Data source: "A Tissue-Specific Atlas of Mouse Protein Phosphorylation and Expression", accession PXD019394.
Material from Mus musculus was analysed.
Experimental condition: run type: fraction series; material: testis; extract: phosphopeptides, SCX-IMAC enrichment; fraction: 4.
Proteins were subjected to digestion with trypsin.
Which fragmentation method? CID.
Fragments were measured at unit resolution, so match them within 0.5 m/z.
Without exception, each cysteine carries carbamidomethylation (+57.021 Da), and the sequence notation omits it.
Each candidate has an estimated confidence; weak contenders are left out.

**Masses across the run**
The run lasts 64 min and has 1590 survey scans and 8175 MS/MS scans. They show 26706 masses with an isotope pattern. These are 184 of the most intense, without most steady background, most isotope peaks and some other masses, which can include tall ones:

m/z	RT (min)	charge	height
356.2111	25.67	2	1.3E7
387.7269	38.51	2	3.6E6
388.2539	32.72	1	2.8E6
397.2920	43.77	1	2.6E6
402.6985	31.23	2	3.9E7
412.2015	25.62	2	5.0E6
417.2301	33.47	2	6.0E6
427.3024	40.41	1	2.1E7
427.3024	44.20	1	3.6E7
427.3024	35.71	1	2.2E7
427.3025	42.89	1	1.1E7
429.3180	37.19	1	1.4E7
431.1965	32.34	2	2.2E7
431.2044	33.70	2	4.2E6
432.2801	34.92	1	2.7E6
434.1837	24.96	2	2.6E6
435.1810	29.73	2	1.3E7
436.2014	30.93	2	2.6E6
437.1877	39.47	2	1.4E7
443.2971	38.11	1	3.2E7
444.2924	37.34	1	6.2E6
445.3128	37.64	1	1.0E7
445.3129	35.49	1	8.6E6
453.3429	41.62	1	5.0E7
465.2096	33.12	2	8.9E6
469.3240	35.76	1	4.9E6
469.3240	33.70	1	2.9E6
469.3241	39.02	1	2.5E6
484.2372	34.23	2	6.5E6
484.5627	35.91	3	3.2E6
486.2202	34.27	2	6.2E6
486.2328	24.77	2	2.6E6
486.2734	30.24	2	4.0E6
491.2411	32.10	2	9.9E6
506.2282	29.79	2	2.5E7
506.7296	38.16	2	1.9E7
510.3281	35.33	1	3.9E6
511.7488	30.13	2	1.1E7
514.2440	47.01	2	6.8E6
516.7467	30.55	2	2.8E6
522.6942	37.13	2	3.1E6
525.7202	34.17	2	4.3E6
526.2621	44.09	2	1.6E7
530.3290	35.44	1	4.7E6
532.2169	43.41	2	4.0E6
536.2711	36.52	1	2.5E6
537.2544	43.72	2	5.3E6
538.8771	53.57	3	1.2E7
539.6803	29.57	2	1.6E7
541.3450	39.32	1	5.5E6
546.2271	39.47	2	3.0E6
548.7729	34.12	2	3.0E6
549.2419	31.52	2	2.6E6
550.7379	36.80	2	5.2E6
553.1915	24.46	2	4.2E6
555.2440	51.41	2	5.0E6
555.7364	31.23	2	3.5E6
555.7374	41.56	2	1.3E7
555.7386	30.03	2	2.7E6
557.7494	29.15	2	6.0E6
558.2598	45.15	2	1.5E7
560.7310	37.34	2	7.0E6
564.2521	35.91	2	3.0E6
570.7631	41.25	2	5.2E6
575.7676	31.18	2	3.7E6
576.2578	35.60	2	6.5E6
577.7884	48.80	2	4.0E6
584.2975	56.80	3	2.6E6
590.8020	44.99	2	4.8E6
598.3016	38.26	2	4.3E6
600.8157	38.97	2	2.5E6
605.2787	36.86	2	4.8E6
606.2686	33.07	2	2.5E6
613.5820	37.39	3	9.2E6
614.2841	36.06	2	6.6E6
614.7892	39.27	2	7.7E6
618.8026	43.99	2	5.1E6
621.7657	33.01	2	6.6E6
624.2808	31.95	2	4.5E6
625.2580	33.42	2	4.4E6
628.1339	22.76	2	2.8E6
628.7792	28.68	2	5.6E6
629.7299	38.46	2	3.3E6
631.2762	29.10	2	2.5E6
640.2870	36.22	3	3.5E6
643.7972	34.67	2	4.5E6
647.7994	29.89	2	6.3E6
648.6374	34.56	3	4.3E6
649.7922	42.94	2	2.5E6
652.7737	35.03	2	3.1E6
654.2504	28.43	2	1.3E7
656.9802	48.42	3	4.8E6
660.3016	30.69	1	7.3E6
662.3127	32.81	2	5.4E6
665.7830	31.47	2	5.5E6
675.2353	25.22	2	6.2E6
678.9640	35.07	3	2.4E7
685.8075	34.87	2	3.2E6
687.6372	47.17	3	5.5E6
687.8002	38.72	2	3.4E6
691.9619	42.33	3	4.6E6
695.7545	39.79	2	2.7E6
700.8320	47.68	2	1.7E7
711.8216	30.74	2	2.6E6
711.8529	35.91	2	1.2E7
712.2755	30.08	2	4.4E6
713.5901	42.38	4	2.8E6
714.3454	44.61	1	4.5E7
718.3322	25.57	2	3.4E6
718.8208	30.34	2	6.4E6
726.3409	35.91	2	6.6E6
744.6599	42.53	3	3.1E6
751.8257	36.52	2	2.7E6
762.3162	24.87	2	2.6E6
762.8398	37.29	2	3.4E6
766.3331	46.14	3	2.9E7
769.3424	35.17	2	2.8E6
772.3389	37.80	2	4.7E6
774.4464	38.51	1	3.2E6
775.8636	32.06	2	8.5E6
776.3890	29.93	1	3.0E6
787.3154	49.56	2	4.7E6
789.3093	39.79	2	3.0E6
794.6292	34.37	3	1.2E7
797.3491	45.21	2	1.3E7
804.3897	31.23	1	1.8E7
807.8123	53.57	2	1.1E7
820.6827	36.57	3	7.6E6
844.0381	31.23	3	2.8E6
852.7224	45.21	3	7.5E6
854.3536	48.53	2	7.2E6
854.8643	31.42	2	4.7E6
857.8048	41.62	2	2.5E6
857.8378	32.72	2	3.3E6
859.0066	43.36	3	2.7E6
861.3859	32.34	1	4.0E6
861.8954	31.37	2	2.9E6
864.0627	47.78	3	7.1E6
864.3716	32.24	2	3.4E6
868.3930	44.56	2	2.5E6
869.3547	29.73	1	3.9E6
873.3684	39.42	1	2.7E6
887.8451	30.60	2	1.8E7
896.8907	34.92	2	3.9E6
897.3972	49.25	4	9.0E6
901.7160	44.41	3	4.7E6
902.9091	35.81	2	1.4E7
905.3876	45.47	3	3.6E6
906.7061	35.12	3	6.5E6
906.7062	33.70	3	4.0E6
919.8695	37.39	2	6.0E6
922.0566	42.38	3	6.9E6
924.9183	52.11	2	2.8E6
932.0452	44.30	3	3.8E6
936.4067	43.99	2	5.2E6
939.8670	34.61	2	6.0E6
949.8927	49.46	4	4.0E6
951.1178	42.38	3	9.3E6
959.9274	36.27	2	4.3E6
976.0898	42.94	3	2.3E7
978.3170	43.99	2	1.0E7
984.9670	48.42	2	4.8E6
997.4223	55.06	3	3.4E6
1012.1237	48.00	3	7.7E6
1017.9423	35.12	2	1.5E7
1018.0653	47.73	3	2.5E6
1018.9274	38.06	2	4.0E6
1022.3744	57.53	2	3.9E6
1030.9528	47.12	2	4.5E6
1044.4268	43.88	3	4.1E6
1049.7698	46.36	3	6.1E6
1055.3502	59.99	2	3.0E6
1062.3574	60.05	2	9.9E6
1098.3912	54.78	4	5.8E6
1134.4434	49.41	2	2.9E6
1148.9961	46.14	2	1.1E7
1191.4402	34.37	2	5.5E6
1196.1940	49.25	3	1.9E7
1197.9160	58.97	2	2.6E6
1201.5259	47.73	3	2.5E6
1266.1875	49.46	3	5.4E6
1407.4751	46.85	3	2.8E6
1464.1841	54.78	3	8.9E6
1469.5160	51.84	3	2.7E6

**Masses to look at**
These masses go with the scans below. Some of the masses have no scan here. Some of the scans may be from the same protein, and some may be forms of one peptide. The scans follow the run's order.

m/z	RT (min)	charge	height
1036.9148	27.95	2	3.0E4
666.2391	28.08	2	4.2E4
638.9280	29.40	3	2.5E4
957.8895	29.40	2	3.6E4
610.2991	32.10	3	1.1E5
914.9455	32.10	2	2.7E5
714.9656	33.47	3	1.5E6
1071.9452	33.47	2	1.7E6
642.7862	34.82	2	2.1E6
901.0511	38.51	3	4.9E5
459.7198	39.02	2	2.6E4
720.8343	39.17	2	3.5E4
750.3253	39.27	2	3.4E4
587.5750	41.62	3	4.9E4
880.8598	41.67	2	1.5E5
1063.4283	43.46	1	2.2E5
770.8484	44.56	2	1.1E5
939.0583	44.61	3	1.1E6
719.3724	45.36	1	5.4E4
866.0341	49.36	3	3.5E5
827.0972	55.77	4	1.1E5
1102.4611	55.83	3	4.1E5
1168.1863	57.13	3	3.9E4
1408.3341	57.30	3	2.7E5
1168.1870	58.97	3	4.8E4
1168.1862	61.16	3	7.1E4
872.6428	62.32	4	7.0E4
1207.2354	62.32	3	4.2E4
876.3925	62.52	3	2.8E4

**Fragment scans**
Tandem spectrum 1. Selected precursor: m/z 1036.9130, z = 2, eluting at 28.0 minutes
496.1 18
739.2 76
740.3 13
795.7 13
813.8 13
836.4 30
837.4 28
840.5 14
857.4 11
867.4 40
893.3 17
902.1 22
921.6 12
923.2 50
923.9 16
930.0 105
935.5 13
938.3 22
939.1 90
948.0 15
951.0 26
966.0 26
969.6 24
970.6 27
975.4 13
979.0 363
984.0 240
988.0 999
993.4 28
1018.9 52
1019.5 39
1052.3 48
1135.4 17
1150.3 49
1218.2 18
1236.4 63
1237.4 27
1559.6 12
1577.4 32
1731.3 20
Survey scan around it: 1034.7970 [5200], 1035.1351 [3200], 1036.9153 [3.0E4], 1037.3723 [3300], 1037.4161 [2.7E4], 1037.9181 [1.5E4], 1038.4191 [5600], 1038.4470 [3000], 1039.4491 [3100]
Ion assignments:
923.2 → y_9
1577.4 → y_15
867.4 → y_16²⁺
951.0 → y_17²⁺
496.1 → b_4
938.3 → b_8
1150.3 → b_10
1237.4 → b_11
1052.3 → b_10-H3PO4
988.0 → precursor-H3PO4²⁺
Candidate peptides:
1) TAS[Phospho]RPEDTPDSPSGPSS[Phospho]PK - 65%
2) TAS[Phospho]RPEDTPDSPSGPS[Phospho]SPK - 15%
3) TAS[Phospho]RPEDTPDSPS[Phospho]GPSSPK - 10%
4) T[Phospho]ASRPEDTPDSPSGPSS[Phospho]PK - 5%
The peaks do not settle the modification site.

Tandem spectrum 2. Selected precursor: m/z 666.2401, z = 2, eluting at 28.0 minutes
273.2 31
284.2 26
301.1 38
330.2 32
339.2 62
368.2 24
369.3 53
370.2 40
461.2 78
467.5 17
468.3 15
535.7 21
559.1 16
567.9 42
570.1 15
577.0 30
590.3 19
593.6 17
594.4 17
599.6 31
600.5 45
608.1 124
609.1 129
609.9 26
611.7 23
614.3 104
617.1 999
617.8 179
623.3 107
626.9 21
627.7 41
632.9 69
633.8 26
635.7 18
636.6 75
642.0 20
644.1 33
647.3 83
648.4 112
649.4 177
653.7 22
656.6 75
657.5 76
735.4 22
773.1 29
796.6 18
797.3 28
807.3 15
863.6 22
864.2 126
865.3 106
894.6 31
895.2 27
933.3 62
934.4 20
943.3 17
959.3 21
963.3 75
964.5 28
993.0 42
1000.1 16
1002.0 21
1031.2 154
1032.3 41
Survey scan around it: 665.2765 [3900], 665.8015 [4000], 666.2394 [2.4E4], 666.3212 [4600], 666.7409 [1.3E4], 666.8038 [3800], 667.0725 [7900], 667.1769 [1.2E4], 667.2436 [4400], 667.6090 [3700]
Ion assignments:
461.2 → y_4
647.3 → y_6
864.2 → y_8
1031.2 → y_9
609.1 → y_10²⁺
301.1 → b_2
933.3 → y_9-H3PO4
284.2 → b_2-NH3
644.1 → b_6-H3PO4
773.1 → b_7-H3PO4
959.3 → b_9-H3PO4
273.2 → a_2
617.1 → precursor-H3PO4²⁺
934.4 → y_9-H3PO4 M+1
1032.3 → y_9 M+1
Candidate peptides:
1) NWS[Phospho]GCGEGEQK - 99%

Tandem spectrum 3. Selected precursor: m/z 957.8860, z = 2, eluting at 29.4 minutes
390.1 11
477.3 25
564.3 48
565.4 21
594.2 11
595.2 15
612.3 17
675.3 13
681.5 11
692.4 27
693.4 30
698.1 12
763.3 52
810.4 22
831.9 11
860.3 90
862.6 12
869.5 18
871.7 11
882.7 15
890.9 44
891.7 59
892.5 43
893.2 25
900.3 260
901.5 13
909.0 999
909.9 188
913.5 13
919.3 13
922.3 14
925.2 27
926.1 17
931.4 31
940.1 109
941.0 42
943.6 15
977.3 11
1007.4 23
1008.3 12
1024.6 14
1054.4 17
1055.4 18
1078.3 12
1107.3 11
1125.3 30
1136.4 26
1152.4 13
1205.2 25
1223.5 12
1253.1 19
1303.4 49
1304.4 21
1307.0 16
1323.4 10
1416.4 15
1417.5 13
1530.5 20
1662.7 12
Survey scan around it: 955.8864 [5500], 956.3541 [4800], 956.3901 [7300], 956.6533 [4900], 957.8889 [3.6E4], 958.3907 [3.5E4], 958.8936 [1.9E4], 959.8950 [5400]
Ion assignments:
477.3 → y_4
564.3 → y_5
692.4 → y_6
763.3 → y_7
1007.4 → y_9
1136.4 → y_10
1303.4 → y_11
1152.4 → b_10
1662.7 → y_15-H3PO4
810.4 → b_8-H3PO4
1054.4 → b_10-H3PO4
909.0 → precursor-H3PO4²⁺
565.4 → y_5 M+1
1008.3 → y_9 M+1
1304.4 → y_11 M+1
Candidate peptides:
1) GPTENIS[Phospho]EDEAQSSSQR - 99%

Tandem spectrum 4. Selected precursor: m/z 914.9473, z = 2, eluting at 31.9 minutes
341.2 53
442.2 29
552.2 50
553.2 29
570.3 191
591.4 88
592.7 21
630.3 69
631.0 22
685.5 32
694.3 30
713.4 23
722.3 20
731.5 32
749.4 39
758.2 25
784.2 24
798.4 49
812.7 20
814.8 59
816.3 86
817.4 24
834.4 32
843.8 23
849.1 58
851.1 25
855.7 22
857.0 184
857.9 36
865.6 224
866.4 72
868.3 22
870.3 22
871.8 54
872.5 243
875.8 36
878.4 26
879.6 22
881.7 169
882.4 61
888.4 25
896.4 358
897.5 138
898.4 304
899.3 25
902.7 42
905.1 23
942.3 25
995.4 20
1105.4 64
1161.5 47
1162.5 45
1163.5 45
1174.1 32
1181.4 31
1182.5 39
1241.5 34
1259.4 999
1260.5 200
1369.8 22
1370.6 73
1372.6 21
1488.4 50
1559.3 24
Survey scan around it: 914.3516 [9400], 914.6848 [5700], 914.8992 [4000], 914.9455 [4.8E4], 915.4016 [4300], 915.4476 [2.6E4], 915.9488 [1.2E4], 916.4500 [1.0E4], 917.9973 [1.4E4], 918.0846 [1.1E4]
Ion assignments:
341.2 → y_3
834.4 → y_7
1105.4 → y_10
1259.4 → y_12
630.3 → y_12²⁺
694.3 → y_13²⁺
758.2 → y_14²⁺
814.8 → y_15²⁺
865.6 → y_16²⁺
442.2 → b_4
570.3 → b_5
995.4 → b_10
1488.4 → b_14
1161.5 → y_12-H3PO4
1241.5 → y_12-H2O
1370.6 → y_13-NH3
552.2 → b_5-H2O
816.3 → y_7-H2O or y_16-H3PO4²⁺
1260.5 → y_12 M+1
Candidate peptides:
1) VTIQQPGPSSTS[Phospho]PQPPK - 85%
2) VTIQQPGPSST[Phospho]SPQPPK - 15%
The peaks do not settle the modification site.

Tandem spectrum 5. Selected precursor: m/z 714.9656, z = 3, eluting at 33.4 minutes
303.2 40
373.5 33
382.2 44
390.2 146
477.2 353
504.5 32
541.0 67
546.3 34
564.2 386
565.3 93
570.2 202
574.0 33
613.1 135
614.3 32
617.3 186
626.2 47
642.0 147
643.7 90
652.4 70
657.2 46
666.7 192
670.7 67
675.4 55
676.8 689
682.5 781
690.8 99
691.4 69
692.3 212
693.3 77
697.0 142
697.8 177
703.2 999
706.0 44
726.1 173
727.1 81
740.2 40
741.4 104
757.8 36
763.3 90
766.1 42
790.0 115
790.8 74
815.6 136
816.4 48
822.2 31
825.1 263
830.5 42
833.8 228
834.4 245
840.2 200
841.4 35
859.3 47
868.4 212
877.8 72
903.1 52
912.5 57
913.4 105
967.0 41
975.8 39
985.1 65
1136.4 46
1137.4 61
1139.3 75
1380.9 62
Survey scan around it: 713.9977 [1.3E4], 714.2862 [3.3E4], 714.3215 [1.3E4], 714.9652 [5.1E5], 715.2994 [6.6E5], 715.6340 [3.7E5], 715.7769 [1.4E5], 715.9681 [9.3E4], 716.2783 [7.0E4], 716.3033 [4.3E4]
Compared with scan 3, this peptide measures about 228.12 Da heavier. Shared peaks include scan 3's y_4, y_5, y_6 and y_7.
Ion assignments:
303.2 → y_2
390.2 → y_3
477.2 → y_4
564.2 → y_5
692.3 → y_6
763.3 → y_7
382.2 → y_7²⁺
652.4 → y_11²⁺
830.5 → y_14²⁺
840.2 → b_8
626.2 → b_11²⁺
690.8 → b_12²⁺
726.1 → b_13²⁺
833.8 → b_15²⁺
985.1 → b_18²⁺
617.3 → b_11-H2O²⁺
642.0 → b_12-H3PO4²⁺
741.4 → b_14-H3PO4²⁺
868.4 → b_16-H2O²⁺
643.7 → y_11-NH3²⁺ or y_11-H2O²⁺
682.5 → precursor-H3PO4³⁺
565.3 → y_5 M+1
693.3 → y_6 M+1
841.4 → b_8 M+1
Candidate peptides:
1) LDGPTENIS[Phospho]EDEAQSSSQR - 99%

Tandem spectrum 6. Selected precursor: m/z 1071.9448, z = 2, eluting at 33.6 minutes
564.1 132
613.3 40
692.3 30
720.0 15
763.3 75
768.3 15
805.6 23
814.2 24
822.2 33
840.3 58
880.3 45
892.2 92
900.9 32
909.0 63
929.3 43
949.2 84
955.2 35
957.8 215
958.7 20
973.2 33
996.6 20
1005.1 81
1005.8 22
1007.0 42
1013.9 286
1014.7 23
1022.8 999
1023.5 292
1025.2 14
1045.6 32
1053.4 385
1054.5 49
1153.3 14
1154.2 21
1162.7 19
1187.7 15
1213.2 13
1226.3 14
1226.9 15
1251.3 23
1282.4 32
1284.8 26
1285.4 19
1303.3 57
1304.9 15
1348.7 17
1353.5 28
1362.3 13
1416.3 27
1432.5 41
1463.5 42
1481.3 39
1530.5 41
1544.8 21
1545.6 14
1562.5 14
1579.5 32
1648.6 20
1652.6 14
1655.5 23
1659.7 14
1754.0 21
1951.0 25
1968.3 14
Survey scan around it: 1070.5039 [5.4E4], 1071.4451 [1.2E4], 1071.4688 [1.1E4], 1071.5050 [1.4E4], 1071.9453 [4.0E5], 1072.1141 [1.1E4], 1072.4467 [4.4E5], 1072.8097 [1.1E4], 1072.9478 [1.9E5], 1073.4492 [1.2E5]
The same neutral mass as scan 5, at another charge and at about the same time. Recurring here: scan 5's b_8, y_5, y_6 and y_7.
Ion assignments:
564.1 → y_5
692.3 → y_6
763.3 → y_7
892.2 → y_8
1303.3 → y_11
1416.3 → y_12
1530.5 → y_13
929.3 → y_16²⁺
957.8 → y_17²⁺
613.3 → b_6
840.3 → b_8
1251.3 → b_11
1579.5 → b_14
1432.5 → y_13-H3PO4
880.3 → y_16-H3PO4²⁺
822.2 → b_8-H2O
1153.3 → b_11-H3PO4
1282.4 → b_12-H3PO4
1353.5 → b_13-H3PO4
1648.6 → b_15-H2O
1655.5 → b_16-H3PO4
949.2 → y_17-H2O²⁺ or y_17-NH3²⁺
1022.8 → precursor-H3PO4²⁺
Candidate peptides:
1) LDGPTENIS[Phospho]EDEAQSSSQR - 99%

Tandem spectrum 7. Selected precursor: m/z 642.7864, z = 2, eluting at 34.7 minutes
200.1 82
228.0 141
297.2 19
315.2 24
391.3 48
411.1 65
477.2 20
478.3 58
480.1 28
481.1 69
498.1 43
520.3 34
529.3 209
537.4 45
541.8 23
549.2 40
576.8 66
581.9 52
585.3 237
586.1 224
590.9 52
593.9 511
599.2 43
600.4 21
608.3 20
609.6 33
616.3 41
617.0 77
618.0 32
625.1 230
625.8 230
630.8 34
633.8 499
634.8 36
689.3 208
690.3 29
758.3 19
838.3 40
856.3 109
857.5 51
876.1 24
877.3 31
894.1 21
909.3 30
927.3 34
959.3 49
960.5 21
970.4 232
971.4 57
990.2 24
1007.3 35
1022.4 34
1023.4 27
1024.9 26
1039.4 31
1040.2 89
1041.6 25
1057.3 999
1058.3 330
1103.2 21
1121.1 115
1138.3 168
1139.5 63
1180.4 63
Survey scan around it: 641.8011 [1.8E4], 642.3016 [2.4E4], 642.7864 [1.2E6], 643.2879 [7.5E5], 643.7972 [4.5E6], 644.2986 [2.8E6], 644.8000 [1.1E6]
Ion assignments:
391.3 → y_3
478.3 → y_4
689.3 → y_6
856.3 → y_7
970.4 → y_8
1057.3 → y_9
529.3 → y_9²⁺
228.0 → b_2
315.2 → b_3
1138.3 → b_10
758.3 → y_7-H3PO4
838.3 → y_7-H2O
959.3 → y_9-H3PO4
1039.4 → y_9-H2O
297.2 → b_3-H2O
411.1 → b_4-H2O
498.1 → b_5-H3PO4
876.1 → b_8-H2O
877.3 → b_8-NH3
927.3 → b_9-H3PO4
1007.3 → b_9-H2O
200.1 → a_2
1040.2 → y_9-NH3 or b_10-H3PO4
593.9 → precursor-H3PO4²⁺
633.8 → precursor-H2O²⁺
690.3 → y_6 M+1
857.5 → y_7 M+1
960.5 → y_9-H3PO4 M+1
971.4 → y_8 M+1
1058.3 → y_9 M+1
1139.5 → b_10 M+1
Candidate peptides:
1) NLSNS[Phospho]PNSMIK - 99%

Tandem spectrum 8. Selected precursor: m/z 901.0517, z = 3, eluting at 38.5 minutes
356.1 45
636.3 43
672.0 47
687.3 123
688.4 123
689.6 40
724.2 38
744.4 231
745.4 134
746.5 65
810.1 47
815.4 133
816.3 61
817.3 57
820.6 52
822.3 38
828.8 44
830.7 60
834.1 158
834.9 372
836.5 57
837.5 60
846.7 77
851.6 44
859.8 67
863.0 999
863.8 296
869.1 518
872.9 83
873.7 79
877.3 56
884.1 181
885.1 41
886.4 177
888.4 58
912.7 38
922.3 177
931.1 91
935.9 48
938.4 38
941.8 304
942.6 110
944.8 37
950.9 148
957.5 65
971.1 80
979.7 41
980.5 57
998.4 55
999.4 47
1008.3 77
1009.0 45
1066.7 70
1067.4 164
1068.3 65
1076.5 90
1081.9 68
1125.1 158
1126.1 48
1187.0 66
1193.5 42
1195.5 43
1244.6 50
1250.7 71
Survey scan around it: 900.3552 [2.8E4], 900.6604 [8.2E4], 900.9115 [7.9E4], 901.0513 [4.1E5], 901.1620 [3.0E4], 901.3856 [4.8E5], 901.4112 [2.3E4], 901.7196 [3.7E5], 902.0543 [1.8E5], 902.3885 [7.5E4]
Ion assignments:
687.3 → y_7
744.4 → y_8
815.4 → y_9
886.4 → y_10
957.5 → y_11
872.9 → b_16²⁺
356.1 → b_4-H3PO4
938.4 → b_9-NH3
863.8 → b_16-H2O²⁺
745.4 → y_8 M+1
816.3 → y_9 M+1
Candidate peptides:
1) S[Phospho]QSASSIDVSTHAPS[Phospho]EAAAGPGSELGK - 15%
2) S[Phospho]QSASSIDVS[Phospho]THAPSEAAAGPGSELGK - 10%
3) S[Phospho]QSASSIDVST[Phospho]HAPSEAAAGPGSELGK - 10%
4) S[Phospho]QSASS[Phospho]IDVSTHAPSEAAAGPGSELGK - 10%
The peaks do not settle the modification site.

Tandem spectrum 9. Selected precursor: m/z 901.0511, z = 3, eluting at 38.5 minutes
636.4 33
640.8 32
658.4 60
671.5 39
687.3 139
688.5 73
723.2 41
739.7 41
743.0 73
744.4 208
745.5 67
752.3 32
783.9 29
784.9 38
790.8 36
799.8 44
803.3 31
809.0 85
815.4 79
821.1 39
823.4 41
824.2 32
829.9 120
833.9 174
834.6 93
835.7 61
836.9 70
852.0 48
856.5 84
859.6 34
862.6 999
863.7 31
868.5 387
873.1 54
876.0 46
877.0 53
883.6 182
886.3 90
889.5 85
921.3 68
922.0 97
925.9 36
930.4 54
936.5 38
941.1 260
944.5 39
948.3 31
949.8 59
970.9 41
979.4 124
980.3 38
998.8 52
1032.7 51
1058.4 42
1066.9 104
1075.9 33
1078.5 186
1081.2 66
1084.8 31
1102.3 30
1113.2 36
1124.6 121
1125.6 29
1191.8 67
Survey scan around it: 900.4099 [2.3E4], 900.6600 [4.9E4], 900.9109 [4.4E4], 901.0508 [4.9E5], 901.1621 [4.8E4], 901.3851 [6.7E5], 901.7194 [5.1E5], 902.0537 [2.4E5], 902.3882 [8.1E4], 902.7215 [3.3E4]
Ion assignments:
687.3 → y_7
744.4 → y_8
815.4 → y_9
886.3 → y_10
833.9 → y_18²⁺
883.6 → y_19²⁺
941.1 → y_20²⁺
1124.6 → y_23²⁺
821.1 → b_7
979.4 → b_19²⁺
723.2 → b_7-H3PO4
930.4 → b_19-H3PO4²⁺
868.5 → precursor-H3PO4³⁺
688.5 → y_7 M+1
745.5 → y_8 M+1
Candidate peptides:
1) S[Phospho]QSAS[Phospho]SIDVSTHAPSEAAAGPGSELGK - 25%
2) S[Phospho]QSASS[Phospho]IDVSTHAPSEAAAGPGSELGK - 25%
3) SQS[Phospho]AS[Phospho]SIDVSTHAPSEAAAGPGSELGK - 20%
4) SQS[Phospho]ASS[Phospho]IDVSTHAPSEAAAGPGSELGK - 15%
The peaks do not settle the modification site.

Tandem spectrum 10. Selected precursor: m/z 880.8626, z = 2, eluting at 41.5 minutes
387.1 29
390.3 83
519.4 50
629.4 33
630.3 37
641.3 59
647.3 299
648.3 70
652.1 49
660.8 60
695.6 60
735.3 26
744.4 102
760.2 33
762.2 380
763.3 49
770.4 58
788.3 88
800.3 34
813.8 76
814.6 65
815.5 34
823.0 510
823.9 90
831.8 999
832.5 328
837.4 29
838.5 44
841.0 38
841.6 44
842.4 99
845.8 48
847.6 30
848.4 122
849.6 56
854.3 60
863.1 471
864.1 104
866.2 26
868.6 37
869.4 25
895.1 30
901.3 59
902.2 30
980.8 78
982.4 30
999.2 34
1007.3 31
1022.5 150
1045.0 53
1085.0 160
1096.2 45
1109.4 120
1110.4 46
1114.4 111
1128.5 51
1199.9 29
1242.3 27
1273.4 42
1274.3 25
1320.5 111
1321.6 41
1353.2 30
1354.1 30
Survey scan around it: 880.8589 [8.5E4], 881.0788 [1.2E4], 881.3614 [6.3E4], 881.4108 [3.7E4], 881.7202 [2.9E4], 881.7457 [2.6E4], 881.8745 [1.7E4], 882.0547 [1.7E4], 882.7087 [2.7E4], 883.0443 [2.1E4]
Ion assignments:
390.3 → y_3
519.4 → y_4
647.3 → y_5
762.2 → y_6
1022.5 → y_8
1109.4 → y_9
1320.5 → y_11
660.8 → y_11²⁺
652.1 → b_6
999.2 → b_9
1114.4 → b_10
1242.3 → b_11
630.3 → y_5-NH3
641.3 → b_7-H3PO4
788.3 → b_8-H3PO4
901.3 → b_9-H3PO4
982.4 → b_9-NH3
1096.2 → b_10-H2O
1273.4 → b_12-H3PO4
744.4 → y_12²⁺ or y_6-H2O
831.8 → precursor-H3PO4²⁺
648.3 → y_5 M+1
763.3 → y_6 M+1
902.2 → b_9-H3PO4 M+1
1110.4 → y_9 M+1
1274.3 → b_12-H3PO4 M+1
1321.6 → y_11 M+1
Candidate peptides:
1) GSES[Phospho]PNSFLDQESQR - 98%

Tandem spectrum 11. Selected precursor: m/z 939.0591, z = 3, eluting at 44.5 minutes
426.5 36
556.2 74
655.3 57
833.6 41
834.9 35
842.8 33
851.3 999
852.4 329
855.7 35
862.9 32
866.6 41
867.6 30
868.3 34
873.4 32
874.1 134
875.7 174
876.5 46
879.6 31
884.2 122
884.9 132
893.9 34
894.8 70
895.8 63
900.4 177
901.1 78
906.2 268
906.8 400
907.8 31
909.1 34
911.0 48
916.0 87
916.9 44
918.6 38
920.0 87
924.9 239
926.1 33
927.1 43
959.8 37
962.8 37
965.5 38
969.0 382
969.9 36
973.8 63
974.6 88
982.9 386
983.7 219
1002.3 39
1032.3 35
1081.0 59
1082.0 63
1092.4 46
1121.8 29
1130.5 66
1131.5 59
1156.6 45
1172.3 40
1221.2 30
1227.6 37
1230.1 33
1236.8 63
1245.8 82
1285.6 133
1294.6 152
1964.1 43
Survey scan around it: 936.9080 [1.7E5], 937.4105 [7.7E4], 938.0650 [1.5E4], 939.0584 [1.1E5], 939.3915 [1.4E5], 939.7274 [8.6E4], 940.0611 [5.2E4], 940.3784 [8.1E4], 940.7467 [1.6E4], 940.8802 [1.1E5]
Ion assignments:
556.2 → y_5
655.3 → y_6
851.3 → y_8
426.5 → y_8²⁺
842.8 → y_15²⁺
1294.6 → y_22²⁺
906.2 → y_23³⁺
1002.3 → b_8
982.9 → b_16²⁺
1081.0 → b_18²⁺
1130.5 → b_19²⁺
1227.6 → y_11-H2O
962.8 → y_17-H2O²⁺
1156.6 → y_20-H2O²⁺
1285.6 → y_22-H2O²⁺
884.2 → b_15-H3PO4²⁺
973.8 → b_16-H2O²⁺
1032.3 → b_18-H3PO4²⁺
1082.0 → b_19-H3PO4²⁺
900.4 → y_23-H2O³⁺ or y_23-NH3³⁺
1245.8 → y_22-H3PO4²⁺ or y_11
906.8 → precursor-H3PO4³⁺
852.4 → y_8 M+1
Candidate peptides:
1) VQEEEEEEEGS[Phospho]NTS[Phospho]KVPVVSEAHL - 45%
2) VQEEEEEEEGS[Phospho]NT[Phospho]SKVPVVSEAHL - 30%
3) VQEEEEEEEGSNT[Phospho]S[Phospho]KVPVVSEAHL - 15%
The peaks do not settle the modification site.

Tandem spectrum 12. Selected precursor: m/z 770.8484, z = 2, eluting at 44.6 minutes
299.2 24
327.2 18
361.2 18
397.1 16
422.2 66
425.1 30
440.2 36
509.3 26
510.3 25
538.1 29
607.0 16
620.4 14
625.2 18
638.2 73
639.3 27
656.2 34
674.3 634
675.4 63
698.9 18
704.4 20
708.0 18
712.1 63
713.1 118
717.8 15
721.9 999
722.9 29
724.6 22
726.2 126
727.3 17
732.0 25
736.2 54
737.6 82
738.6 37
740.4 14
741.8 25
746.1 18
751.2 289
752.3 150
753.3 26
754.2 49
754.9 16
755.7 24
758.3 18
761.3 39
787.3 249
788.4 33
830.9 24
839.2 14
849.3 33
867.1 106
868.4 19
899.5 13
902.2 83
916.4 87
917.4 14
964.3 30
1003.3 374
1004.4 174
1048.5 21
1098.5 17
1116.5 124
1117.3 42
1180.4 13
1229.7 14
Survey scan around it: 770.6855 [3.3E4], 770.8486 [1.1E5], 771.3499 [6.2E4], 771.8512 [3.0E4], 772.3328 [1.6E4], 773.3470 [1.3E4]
Ion assignments:
674.3 → y_6
787.3 → y_7
916.4 → y_8
1003.3 → y_9
1116.5 → y_10
425.1 → b_4
538.1 → b_5
754.2 → b_7
867.1 → b_8
964.3 → b_9
1180.4 → b_11
327.2 → b_4-H3PO4
440.2 → b_5-H3PO4
736.2 → b_7-H2O
849.3 → b_8-H2O
726.2 → a_7
721.9 → precursor-H3PO4²⁺
675.4 → y_6 M+1
788.4 → y_7 M+1
917.4 → y_8 M+1
1004.4 → y_9 M+1
1117.3 → y_10 M+1
Candidate peptides:
1) SS[Phospho]GLISELPSEEGR - 75%
2) S[Phospho]SGLISELPSEEGR - 25%
The peaks do not settle the modification site.

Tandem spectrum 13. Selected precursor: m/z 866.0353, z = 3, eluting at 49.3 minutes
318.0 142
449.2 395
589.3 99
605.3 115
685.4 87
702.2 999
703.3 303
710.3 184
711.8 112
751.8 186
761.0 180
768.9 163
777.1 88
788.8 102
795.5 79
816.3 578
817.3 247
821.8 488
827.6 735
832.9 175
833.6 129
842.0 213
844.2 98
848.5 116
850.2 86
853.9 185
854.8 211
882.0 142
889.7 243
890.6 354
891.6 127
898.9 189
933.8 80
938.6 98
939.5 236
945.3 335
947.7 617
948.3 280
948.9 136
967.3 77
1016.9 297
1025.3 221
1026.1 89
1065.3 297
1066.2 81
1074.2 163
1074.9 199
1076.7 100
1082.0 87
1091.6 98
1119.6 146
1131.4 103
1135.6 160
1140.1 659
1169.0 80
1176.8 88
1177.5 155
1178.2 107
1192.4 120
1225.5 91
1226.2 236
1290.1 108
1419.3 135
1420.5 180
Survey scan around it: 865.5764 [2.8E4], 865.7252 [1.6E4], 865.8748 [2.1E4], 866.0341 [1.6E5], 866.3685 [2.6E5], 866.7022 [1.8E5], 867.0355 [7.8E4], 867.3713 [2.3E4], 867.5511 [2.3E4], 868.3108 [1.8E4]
Ion assignments:
318.0 → y_3
449.2 → y_4
605.3 → y_6
702.2 → y_7
816.3 → y_8
945.3 → y_9
1135.6 → y_19²⁺
761.0 → b_12²⁺
890.6 → b_14²⁺
948.3 → b_15²⁺
1074.9 → b_18²⁺
1140.1 → b_19²⁺
1225.5 → b_21²⁺
711.8 → b_12-H3PO4²⁺
842.0 → b_14-H3PO4²⁺
898.9 → b_15-H3PO4²⁺
1065.3 → b_18-H2O²⁺
1119.6 → b_20-H3PO4²⁺
589.3 → y_11²⁺ or b_9²⁺
1025.3 → b_17²⁺ or b_18-H3PO4²⁺
1177.5 → y_11 or b_9
1192.4 → y_20²⁺ or b_10-H3PO4
833.6 → precursor-H3PO4³⁺
703.3 → y_7 M+1
817.3 → y_8 M+1
Candidate peptides:
1) VNLWKS[Phospho]DS[Phospho]SLETMENPGVMGNK - 40%
2) VNLWKS[Phospho]DSS[Phospho]LETMENPGVMGNK - 35%
3) VNLWKSDS[Phospho]S[Phospho]LETMENPGVMGNK - 20%
The peaks do not settle the modification site.

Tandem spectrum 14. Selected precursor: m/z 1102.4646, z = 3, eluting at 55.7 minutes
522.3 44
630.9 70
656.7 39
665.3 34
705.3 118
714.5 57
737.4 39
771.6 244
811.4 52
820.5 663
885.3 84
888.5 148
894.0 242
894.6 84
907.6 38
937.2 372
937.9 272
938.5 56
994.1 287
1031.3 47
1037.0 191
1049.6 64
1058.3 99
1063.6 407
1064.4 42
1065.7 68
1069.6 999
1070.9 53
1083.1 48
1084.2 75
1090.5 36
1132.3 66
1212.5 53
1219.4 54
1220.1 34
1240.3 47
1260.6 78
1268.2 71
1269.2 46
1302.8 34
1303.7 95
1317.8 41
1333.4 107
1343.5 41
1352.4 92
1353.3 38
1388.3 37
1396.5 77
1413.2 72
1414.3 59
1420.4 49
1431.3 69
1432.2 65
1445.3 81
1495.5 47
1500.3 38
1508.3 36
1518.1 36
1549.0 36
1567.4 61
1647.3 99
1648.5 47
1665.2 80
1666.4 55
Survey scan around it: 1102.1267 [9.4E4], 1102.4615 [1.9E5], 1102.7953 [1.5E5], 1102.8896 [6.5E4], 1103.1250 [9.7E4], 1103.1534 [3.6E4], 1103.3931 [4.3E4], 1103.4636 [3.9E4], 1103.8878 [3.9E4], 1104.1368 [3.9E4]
Ion assignments:
522.3 → y_4
907.6 → y_8
1260.6 → y_12
714.5 → y_13²⁺
820.5 → y_15²⁺
894.0 → y_16²⁺
937.2 → y_17²⁺
994.1 → y_18²⁺
1132.3 → y_20²⁺
1240.3 → y_22²⁺
1352.4 → y_24²⁺
1445.3 → y_25²⁺
665.3 → y_13-H3PO4²⁺
771.6 → y_15-H3PO4²⁺
888.5 → y_17-H3PO4²⁺
1058.3 → y_19²⁺ or y_28-H2O³⁺
1069.6 → precursor-H3PO4³⁺
Candidate peptides:
1) GGEATWS[Phospho]GSEFEISFPDS[Phospho]PGAQAQADHLPR via the M+1 peak - 70%
2) GGEAT[Phospho]WSGSEFEISFPDS[Phospho]PGAQAQADHLPR via the M+1 peak - 15%
3) GGEATWSGS[Phospho]EFEISFPDS[Phospho]PGAQAQADHLPR via the M+1 peak - 10%
The peaks do not settle the modification site.

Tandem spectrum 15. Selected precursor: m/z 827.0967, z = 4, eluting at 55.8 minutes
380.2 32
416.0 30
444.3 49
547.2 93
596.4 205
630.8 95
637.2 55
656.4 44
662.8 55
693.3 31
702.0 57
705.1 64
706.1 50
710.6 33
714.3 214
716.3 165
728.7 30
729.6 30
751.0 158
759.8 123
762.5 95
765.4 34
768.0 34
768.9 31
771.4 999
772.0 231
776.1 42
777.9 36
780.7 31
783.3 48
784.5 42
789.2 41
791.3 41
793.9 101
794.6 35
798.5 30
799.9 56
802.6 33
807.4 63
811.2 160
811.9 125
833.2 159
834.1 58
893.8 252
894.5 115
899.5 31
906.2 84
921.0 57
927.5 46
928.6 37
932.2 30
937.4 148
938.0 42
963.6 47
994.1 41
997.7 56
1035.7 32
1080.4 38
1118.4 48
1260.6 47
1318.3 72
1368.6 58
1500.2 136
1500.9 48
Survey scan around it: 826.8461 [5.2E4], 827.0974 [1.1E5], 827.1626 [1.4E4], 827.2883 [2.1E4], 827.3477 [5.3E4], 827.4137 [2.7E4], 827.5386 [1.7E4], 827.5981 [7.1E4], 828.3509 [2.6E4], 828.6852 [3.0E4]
Ion assignments:
1035.7 → y_9
1260.6 → y_12
630.8 → y_12²⁺
714.3 → y_13²⁺
772.0 → y_14²⁺
893.8 → y_16²⁺
596.4 → y_16³⁺
937.4 → y_17²⁺
994.1 → y_18²⁺
1318.3 → b_12
716.3 → b_13²⁺
759.8 → b_14²⁺
771.4 → y_15-H3PO4²⁺
833.2 → b_15²⁺ or b_16-H3PO4²⁺
Candidate peptides:
1) GGEATWS[Phospho]GSEFEISFPDS[Phospho]PGAQAQADHLPR via the M+1 peak - 45%
2) GGEATWSGS[Phospho]EFEISFPDS[Phospho]PGAQAQADHLPR via the M+1 peak - 35%
3) GGEAT[Phospho]WSGSEFEISFPDS[Phospho]PGAQAQADHLPR via the M+1 peak - 15%
The peaks do not settle the modification site.

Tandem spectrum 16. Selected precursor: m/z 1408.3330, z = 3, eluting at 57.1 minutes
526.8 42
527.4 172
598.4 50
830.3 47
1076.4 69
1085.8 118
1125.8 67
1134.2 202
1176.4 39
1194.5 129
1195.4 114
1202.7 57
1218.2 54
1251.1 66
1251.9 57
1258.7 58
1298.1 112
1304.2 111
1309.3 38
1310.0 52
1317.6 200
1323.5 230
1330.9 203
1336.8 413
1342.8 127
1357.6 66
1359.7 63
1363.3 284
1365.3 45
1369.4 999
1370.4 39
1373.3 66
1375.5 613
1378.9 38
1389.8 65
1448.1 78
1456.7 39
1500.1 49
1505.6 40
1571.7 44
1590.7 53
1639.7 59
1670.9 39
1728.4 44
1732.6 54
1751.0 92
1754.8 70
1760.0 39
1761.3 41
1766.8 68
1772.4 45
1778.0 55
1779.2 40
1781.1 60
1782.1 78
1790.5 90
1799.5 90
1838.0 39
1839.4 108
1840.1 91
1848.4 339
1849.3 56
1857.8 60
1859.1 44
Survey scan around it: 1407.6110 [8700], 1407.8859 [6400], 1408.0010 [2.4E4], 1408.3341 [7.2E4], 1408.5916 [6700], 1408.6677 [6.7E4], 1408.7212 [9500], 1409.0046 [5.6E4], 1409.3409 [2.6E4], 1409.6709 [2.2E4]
Ion assignments: -
Candidate peptides: not identified

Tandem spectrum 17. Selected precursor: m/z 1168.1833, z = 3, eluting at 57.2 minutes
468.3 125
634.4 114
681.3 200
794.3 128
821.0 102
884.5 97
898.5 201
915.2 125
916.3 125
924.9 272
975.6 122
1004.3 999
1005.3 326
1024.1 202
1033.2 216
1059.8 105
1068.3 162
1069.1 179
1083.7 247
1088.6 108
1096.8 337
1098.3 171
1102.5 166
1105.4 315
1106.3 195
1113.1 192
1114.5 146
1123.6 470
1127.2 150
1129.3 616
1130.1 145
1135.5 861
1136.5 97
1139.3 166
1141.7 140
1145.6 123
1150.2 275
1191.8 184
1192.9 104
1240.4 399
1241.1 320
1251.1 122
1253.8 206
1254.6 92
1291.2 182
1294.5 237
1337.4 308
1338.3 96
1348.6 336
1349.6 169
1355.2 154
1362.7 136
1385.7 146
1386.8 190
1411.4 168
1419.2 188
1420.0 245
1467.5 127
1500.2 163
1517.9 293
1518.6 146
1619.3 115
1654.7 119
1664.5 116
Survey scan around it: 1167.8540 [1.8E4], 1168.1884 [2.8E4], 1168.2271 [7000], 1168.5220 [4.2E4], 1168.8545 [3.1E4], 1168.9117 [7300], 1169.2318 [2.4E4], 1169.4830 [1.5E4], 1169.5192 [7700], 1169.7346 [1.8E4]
Ion assignments:
681.3 → y_5
794.3 → y_6
1004.3 → y_8
1105.4 → y_9
1348.6 → y_12
924.9 → y_17²⁺
1139.3 → y_21²⁺
1253.8 → y_23²⁺
1385.7 → y_25²⁺
1517.9 → y_27²⁺
1096.8 → y_29³⁺
468.3 → b_4
1654.7 → b_14
1411.4 → b_26²⁺
1664.5 → b_30²⁺
634.4 → b_6-H3PO4
898.5 → b_8-H3PO4
1114.5 → b_21-H3PO4²⁺
1150.2 → b_22-H3PO4²⁺
1337.4 → b_11 or y_24²⁺
1135.5 → precursor-H3PO4³⁺
1005.3 → y_8 M+1
1106.3 → y_9 M+1
1349.6 → y_12 M+1
Candidate peptides:
1) LTPRPS[Phospho]PS[Phospho]PMIESTPMSIAGDATPLLDEM[Oxidation]DR via the M+1 peak - 55%
2) LT[Phospho]PRPSPS[Phospho]PMIESTPMSIAGDATPLLDEM[Oxidation]DR via the M+1 peak - 15%
3) LTPRPS[Phospho]PSPMIEST[Phospho]PMSIAGDATPLLDEM[Oxidation]DR via the M+1 peak - 5%
The peaks do not settle the modification site.

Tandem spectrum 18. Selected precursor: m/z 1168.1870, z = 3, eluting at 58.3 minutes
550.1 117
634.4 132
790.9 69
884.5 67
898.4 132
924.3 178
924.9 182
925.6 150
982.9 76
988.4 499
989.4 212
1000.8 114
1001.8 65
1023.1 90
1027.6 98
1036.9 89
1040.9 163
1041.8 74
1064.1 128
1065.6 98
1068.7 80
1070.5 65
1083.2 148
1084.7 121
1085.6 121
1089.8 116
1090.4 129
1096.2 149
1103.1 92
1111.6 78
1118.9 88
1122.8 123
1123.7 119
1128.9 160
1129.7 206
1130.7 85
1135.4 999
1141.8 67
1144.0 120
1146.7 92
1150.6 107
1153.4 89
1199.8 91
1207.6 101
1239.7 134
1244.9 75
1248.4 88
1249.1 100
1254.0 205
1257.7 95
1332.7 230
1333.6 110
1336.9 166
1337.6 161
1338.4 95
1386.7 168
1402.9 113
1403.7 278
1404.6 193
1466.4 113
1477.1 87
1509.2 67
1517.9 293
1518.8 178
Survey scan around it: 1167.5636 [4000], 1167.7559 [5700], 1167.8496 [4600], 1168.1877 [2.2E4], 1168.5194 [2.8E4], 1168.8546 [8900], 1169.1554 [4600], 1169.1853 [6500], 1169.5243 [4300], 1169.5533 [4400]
Ion assignments:
550.1 → y_4
988.4 → y_8
1332.7 → y_12
1403.7 → y_13
924.9 → y_17²⁺
1083.2 → y_20²⁺
1254.0 → y_23²⁺
1517.9 → y_27²⁺
1337.6 → b_11
1257.7 → b_23²⁺
1477.1 → b_27²⁺
1386.7 → y_13-NH3
634.4 → b_6-H3PO4
898.4 → b_8-H3PO4
1239.7 → b_11-H3PO4
1122.8 → b_21-H3PO4²⁺
1336.9 → y_25-H3PO4²⁺ or y_24²⁺
1135.4 → precursor-H3PO4³⁺
989.4 → y_8 M+1
1333.6 → y_12 M+1
1338.4 → b_11 M+1
1404.6 → y_13 M+1
Candidate peptides:
1) LTPRPS[Phospho]PS[Phospho]PMIESTPM[Oxidation]SIAGDATPLLDEMDR via the M+1 peak - 45%
2) LT[Phospho]PRPSPS[Phospho]PMIESTPM[Oxidation]SIAGDATPLLDEMDR via the M+1 peak - 20%
3) LT[Phospho]PRPS[Phospho]PSPMIESTPM[Oxidation]SIAGDATPLLDEMDR via the M+1 peak - 5%
The peaks do not settle the modification site.

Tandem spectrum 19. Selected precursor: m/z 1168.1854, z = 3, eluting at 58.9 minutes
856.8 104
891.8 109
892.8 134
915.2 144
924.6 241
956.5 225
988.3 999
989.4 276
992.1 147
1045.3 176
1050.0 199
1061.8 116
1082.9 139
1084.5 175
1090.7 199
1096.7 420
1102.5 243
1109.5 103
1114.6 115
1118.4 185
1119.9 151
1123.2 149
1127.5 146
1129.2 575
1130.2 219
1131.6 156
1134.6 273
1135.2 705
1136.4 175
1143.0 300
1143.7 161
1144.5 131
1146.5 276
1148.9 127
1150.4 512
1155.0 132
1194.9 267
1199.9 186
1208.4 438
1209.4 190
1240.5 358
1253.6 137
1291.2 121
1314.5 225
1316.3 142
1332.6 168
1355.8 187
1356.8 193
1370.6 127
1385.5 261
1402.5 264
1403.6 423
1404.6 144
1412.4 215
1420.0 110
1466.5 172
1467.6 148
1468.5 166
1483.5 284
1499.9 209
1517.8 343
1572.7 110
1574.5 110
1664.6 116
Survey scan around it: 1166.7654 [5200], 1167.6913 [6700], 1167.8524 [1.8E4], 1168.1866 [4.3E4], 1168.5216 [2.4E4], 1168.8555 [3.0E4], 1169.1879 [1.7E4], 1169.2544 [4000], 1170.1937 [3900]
Ion assignments:
988.3 → y_8
1240.5 → y_10
1412.4 → y_12
1483.5 → y_13
1517.8 → y_27²⁺
1096.7 → y_29³⁺
1574.5 → b_14
1131.6 → b_21²⁺
1314.5 → y_12-H3PO4
1385.5 → y_13-H3PO4
1208.4 → b_23-H3PO4²⁺
1135.2 → precursor-H3PO4³⁺
989.4 → y_8 M+1
Candidate peptides:
1) LTPRPSPS[Phospho]PMIESTPM[Oxidation]SIAGDAT[Phospho]PLLDEMDR via the M+1 peak - 25%
2) LTPRPS[Phospho]PS[Phospho]PMIESTPM[Oxidation]SIAGDATPLLDEMDR via the M+1 peak - 15%
3) LT[Phospho]PRPS[Phospho]PSPMIESTPM[Oxidation]SIAGDATPLLDEMDR via the M+1 peak - 10%
4) LTPRPS[Phospho]PSPMIESTPM[Oxidation]SIAGDAT[Phospho]PLLDEMDR via the M+1 peak - 10%
The peaks do not settle the modification site.

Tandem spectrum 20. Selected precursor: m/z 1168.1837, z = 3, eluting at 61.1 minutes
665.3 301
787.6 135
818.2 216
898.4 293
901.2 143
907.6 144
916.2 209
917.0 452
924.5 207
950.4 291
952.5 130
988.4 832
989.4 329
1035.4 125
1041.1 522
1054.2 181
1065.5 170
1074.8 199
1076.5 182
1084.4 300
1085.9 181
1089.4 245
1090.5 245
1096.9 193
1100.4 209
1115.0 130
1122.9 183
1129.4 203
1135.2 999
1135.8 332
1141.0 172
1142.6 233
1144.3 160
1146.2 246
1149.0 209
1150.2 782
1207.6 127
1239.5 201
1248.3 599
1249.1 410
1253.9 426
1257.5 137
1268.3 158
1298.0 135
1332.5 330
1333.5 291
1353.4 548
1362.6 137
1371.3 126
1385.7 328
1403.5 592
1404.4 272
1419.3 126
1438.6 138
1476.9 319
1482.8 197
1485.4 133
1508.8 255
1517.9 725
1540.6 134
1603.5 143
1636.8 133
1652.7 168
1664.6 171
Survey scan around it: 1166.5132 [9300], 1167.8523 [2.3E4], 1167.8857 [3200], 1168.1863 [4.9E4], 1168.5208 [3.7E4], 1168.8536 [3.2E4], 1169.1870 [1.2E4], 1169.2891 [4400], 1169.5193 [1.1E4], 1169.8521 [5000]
Ion assignments:
665.3 → y_5
988.4 → y_8
1089.4 → y_9
1332.5 → y_12
1403.5 → y_13
1603.5 → y_15
924.5 → y_17²⁺
1253.9 → y_23²⁺
1385.7 → y_25²⁺
1517.9 → y_27²⁺
1362.6 → b_25²⁺
1419.3 → b_26²⁺
1476.9 → b_27²⁺
1664.6 → b_30²⁺
898.4 → b_8-H3PO4
1239.5 → b_11-H3PO4
1041.1 → b_18-H2O²⁺
1135.2 → precursor-H3PO4³⁺
989.4 → y_8 M+1
1333.5 → y_12 M+1
1404.4 → y_13 M+1
Candidate peptides:
1) LTPRPS[Phospho]PS[Phospho]PMIESTPM[Oxidation]SIAGDATPLLDEMDR via the M+1 peak - 35%
2) LT[Phospho]PRPS[Phospho]PSPM[Oxidation]IESTPMSIAGDATPLLDEMDR via the M+1 peak - 20%
3) LTPRPS[Phospho]PS[Phospho]PM[Oxidation]IESTPMSIAGDATPLLDEMDR via the M+1 peak - 15%
4) LT[Phospho]PRPSPS[Phospho]PM[Oxidation]IESTPMSIAGDATPLLDEMDR via the M+1 peak - 10%
The peaks do not settle the modification site.

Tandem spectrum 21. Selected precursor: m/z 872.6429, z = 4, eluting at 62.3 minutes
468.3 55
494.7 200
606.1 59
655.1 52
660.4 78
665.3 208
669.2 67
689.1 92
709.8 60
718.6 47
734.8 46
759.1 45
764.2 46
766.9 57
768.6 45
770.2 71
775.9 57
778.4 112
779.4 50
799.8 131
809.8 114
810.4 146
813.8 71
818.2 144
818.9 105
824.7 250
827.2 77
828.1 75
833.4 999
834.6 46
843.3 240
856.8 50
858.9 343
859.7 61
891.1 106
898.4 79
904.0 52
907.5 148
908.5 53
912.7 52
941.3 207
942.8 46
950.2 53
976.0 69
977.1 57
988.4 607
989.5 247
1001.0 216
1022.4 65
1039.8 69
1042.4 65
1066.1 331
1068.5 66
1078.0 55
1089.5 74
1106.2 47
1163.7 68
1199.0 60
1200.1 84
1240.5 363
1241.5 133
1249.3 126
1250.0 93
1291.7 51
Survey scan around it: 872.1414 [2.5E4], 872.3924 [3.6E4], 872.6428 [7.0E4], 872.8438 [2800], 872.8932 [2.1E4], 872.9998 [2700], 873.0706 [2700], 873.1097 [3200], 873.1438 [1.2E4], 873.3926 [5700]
Ion assignments:
665.3 → y_5
778.4 → y_6
988.4 → y_8
494.7 → y_8²⁺
1089.5 → y_9
468.3 → b_4
1163.7 → b_21²⁺
1199.0 → b_22²⁺
1250.0 → b_23²⁺
858.9 → y_16-H2O²⁺
907.5 → y_17-H2O²⁺
1066.1 → y_20-H2O²⁺
898.4 → b_8-H3PO4
1240.5 → b_23-H2O²⁺
779.4 → y_6 M+1
989.5 → y_8 M+1
Candidate peptides:
1) LTPRPS[Phospho]PS[Phospho]PMIESTPMSIAGDATPLLDEMDR via the M+2 peak - 20%
2) LTPRPS[Phospho]PSPMIEST[Phospho]PMSIAGDATPLLDEMDR via the M+2 peak - 15%
3) LTPRPSPS[Phospho]PMIEST[Phospho]PMSIAGDATPLLDEMDR via the M+2 peak - 10%
4) LTPRPS[Phospho]PSPMIESTPMS[Phospho]IAGDATPLLDEMDR via the M+2 peak - 10%
The peaks do not settle the modification site.

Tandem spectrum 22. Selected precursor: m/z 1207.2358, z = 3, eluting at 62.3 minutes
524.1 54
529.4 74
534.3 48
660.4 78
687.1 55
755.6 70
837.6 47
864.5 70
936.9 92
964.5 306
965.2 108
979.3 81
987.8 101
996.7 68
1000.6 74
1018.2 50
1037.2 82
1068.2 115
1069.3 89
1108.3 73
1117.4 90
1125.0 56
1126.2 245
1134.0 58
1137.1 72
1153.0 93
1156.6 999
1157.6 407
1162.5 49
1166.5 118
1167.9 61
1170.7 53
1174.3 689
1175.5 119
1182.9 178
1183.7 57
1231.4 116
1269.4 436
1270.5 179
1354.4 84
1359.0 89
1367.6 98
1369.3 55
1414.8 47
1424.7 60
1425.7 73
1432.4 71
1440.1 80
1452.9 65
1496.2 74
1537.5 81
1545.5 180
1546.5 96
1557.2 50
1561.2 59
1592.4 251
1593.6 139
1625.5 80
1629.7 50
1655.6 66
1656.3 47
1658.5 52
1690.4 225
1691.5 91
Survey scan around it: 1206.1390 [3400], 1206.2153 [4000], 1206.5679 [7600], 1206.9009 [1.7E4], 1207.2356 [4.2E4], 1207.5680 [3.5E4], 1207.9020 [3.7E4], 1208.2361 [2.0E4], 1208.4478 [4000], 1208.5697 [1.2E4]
Ion assignments:
1156.6 → y_11
1269.4 → y_12
964.5 → y_18²⁺
1690.4 → b_14
979.3 → b_17²⁺
1037.2 → b_18²⁺
1592.4 → b_14-H3PO4
987.8 → b_18-H3PO4²⁺
1126.2 → b_20-H3PO4²⁺
1182.9 → b_21-H3PO4²⁺
1440.1 → b_26-H3PO4²⁺
1496.2 → b_27-H3PO4²⁺
1231.4 → b_21²⁺ or b_22-H3PO4²⁺
1354.4 → y_25²⁺ or b_24-H3PO4²⁺
1545.5 → y_14 or b_28-H3PO4²⁺
1174.3 → precursor-H3PO4³⁺
1157.6 → y_11 M+1
1270.5 → y_12 M+1
1593.6 → b_14-H3PO4 M+1
1691.5 → b_14 M+1
Candidate peptides:
1) S[Phospho]EEDKQLANS[Phospho]LESVGPIDYILPSCGIIVSAPR via the M+2 peak - 60%
2) S[Phospho]EEDKQLANSLES[Phospho]VGPIDYILPSCGIIVSAPR via the M+2 peak - 15%
3) SEEDKQLANS[Phospho]LES[Phospho]VGPIDYILPSCGIIVSAPR via the M+2 peak - 5%
The peaks do not settle the modification site.

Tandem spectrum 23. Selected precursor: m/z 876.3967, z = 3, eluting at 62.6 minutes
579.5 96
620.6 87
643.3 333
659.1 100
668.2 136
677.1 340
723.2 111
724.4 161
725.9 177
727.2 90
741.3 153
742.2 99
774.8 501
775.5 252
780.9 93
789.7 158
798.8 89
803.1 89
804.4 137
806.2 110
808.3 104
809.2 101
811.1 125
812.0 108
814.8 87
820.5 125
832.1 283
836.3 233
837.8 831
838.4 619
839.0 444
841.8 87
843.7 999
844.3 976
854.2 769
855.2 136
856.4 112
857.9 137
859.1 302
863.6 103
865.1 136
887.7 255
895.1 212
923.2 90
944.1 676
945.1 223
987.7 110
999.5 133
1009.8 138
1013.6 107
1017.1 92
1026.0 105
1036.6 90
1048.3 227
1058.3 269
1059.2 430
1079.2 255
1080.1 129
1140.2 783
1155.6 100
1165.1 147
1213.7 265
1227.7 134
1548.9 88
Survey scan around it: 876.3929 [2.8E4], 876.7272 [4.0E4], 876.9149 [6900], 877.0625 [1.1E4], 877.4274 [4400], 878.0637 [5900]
Ion assignments:
643.3 → y_5
923.2 → y_7
774.8 → y_12²⁺
839.0 → y_13²⁺
1058.3 → y_17²⁺
1140.2 → y_18²⁺
1213.7 → y_19²⁺
741.3 → b_6
854.2 → b_7
1036.6 → b_17²⁺
789.7 → y_13-H3PO4²⁺
723.2 → b_6-H2O
836.3 → b_7-H2O
725.9 → y_12-H3PO4²⁺ or y_11²⁺
887.7 → y_14²⁺ or b_15-H3PO4²⁺
944.1 → y_15²⁺ or b_16-H3PO4²⁺
843.7 → precursor-H3PO4³⁺
855.2 → b_7 M+1
Candidate peptides:
1) NSFYTQLPKPPS[Phospho]TYS[Phospho]LSSFFR - 30%
2) NSFYTQLPKPPS[Phospho]T[Phospho]YSLSSFFR - 20%
3) NSFYTQLPKPPST[Phospho]YS[Phospho]LSSFFR - 15%
4) NSFYTQLPKPPS[Phospho]TY[Phospho]SLSSFFR - 5%
The peaks do not settle the modification site.

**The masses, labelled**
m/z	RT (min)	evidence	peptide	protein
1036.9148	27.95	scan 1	TAS[Phospho]RPEDTPDSPSGPSS[Phospho]PK (site uncertain)	Carmil1
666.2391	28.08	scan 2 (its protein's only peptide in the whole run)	NWS[Phospho]GCGEGEQK	Smg6 (rests on one peptide)
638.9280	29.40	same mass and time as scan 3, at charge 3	GPTENIS[Phospho]EDEAQSSSQR	Larp1b
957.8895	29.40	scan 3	GPTENIS[Phospho]EDEAQSSSQR	Larp1b
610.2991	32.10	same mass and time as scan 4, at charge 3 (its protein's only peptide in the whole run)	VTIQQPGPSSTS[Phospho]PQPPK (site uncertain)	Dnali1 (rests on one peptide)
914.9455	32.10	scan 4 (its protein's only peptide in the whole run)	VTIQQPGPSSTS[Phospho]PQPPK (site uncertain)	Dnali1 (rests on one peptide)
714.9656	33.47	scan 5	LDGPTENIS[Phospho]EDEAQSSSQR	Larp1b
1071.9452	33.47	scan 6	LDGPTENIS[Phospho]EDEAQSSSQR	Larp1b
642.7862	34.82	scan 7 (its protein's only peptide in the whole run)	NLSNS[Phospho]PNSMIK	Atf7ip2 (rests on one peptide)
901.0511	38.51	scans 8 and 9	S[Phospho]QSAS[Phospho]SIDVSTHAPSEAAAGPGSELGK (site uncertain)	Inpp5f
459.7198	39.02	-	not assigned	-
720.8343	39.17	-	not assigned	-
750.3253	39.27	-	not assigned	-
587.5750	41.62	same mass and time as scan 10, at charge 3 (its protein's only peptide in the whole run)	GSES[Phospho]PNSFLDQESQR	Cnksr3 (rests on one peptide)
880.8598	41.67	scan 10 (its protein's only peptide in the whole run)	GSES[Phospho]PNSFLDQESQR	Cnksr3 (rests on one peptide)
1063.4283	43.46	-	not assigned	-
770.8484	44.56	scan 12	SS[Phospho]GLISELPSEEGR (site uncertain)	Carmil1
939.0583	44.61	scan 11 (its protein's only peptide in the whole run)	VQEEEEEEEGS[Phospho]NTS[Phospho]KVPVVSEAHL (site uncertain)	Flvcr2 (rests on one peptide)
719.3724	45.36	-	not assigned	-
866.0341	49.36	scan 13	VNLWKS[Phospho]DS[Phospho]SLETMENPGVMGNK (site uncertain)	Inpp5f
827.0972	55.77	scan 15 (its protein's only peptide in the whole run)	GGEATWS[Phospho]GSEFEISFPDS[Phospho]PGAQAQADHLPR via the M+1 peak (site uncertain)	Gorasp1 (rests on one peptide)
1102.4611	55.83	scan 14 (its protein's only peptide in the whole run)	GGEATWS[Phospho]GSEFEISFPDS[Phospho]PGAQAQADHLPR via the M+1 peak (site uncertain)	Gorasp1 (rests on one peptide)
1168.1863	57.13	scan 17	LTPRPS[Phospho]PS[Phospho]PMIESTPMSIAGDATPLLDEM[Oxidation]DR via the M+1 peak (uncertain)	Supt6h, if the peptide is right
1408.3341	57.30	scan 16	not assigned	-
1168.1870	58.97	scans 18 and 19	LTPRPS[Phospho]PS[Phospho]PMIESTPM[Oxidation]SIAGDATPLLDEMDR via the M+1 peak (only a guess)	Supt6h, if the peptide is right
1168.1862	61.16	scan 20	LTPRPS[Phospho]PS[Phospho]PMIESTPM[Oxidation]SIAGDATPLLDEMDR via the M+1 peak (only a guess)	Supt6h, if the peptide is right
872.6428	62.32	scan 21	LTPRPS[Phospho]PS[Phospho]PMIESTPMSIAGDATPLLDEMDR via the M+2 peak (only a guess)	Supt6h, if the peptide is right
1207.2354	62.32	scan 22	S[Phospho]EEDKQLANS[Phospho]LESVGPIDYILPSCGIIVSAPR via the M+2 peak (site uncertain)	Inpp5f
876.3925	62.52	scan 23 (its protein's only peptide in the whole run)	NSFYTQLPKPPS[Phospho]TYS[Phospho]LSSFFR (only a guess)	Vipas39, if the peptide is right (rests on one peptide)

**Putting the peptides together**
- Scans 1 and 12: 2 peptides of F-actin-uncapping protein LRRC16A (Carmil1, Q6EDY6). These scans cover residues 971-984 and 1279-1297 of its 1374 residues.
- Scans 3, 5 and 6: 2 peptides of La ribonucleoprotein 1B (Larp1b, F6U5V1). These scans cover residues 258-276 of its 541 residues.
- Scans 9, 13 and 22: 3 peptides of Phosphatidylinositide phosphatase SAC2 (Inpp5f, Q8CDA1). These scans cover residues 822-843, 870-901 and 906-932 of its 1132 residues. Scan 8 may belong here too.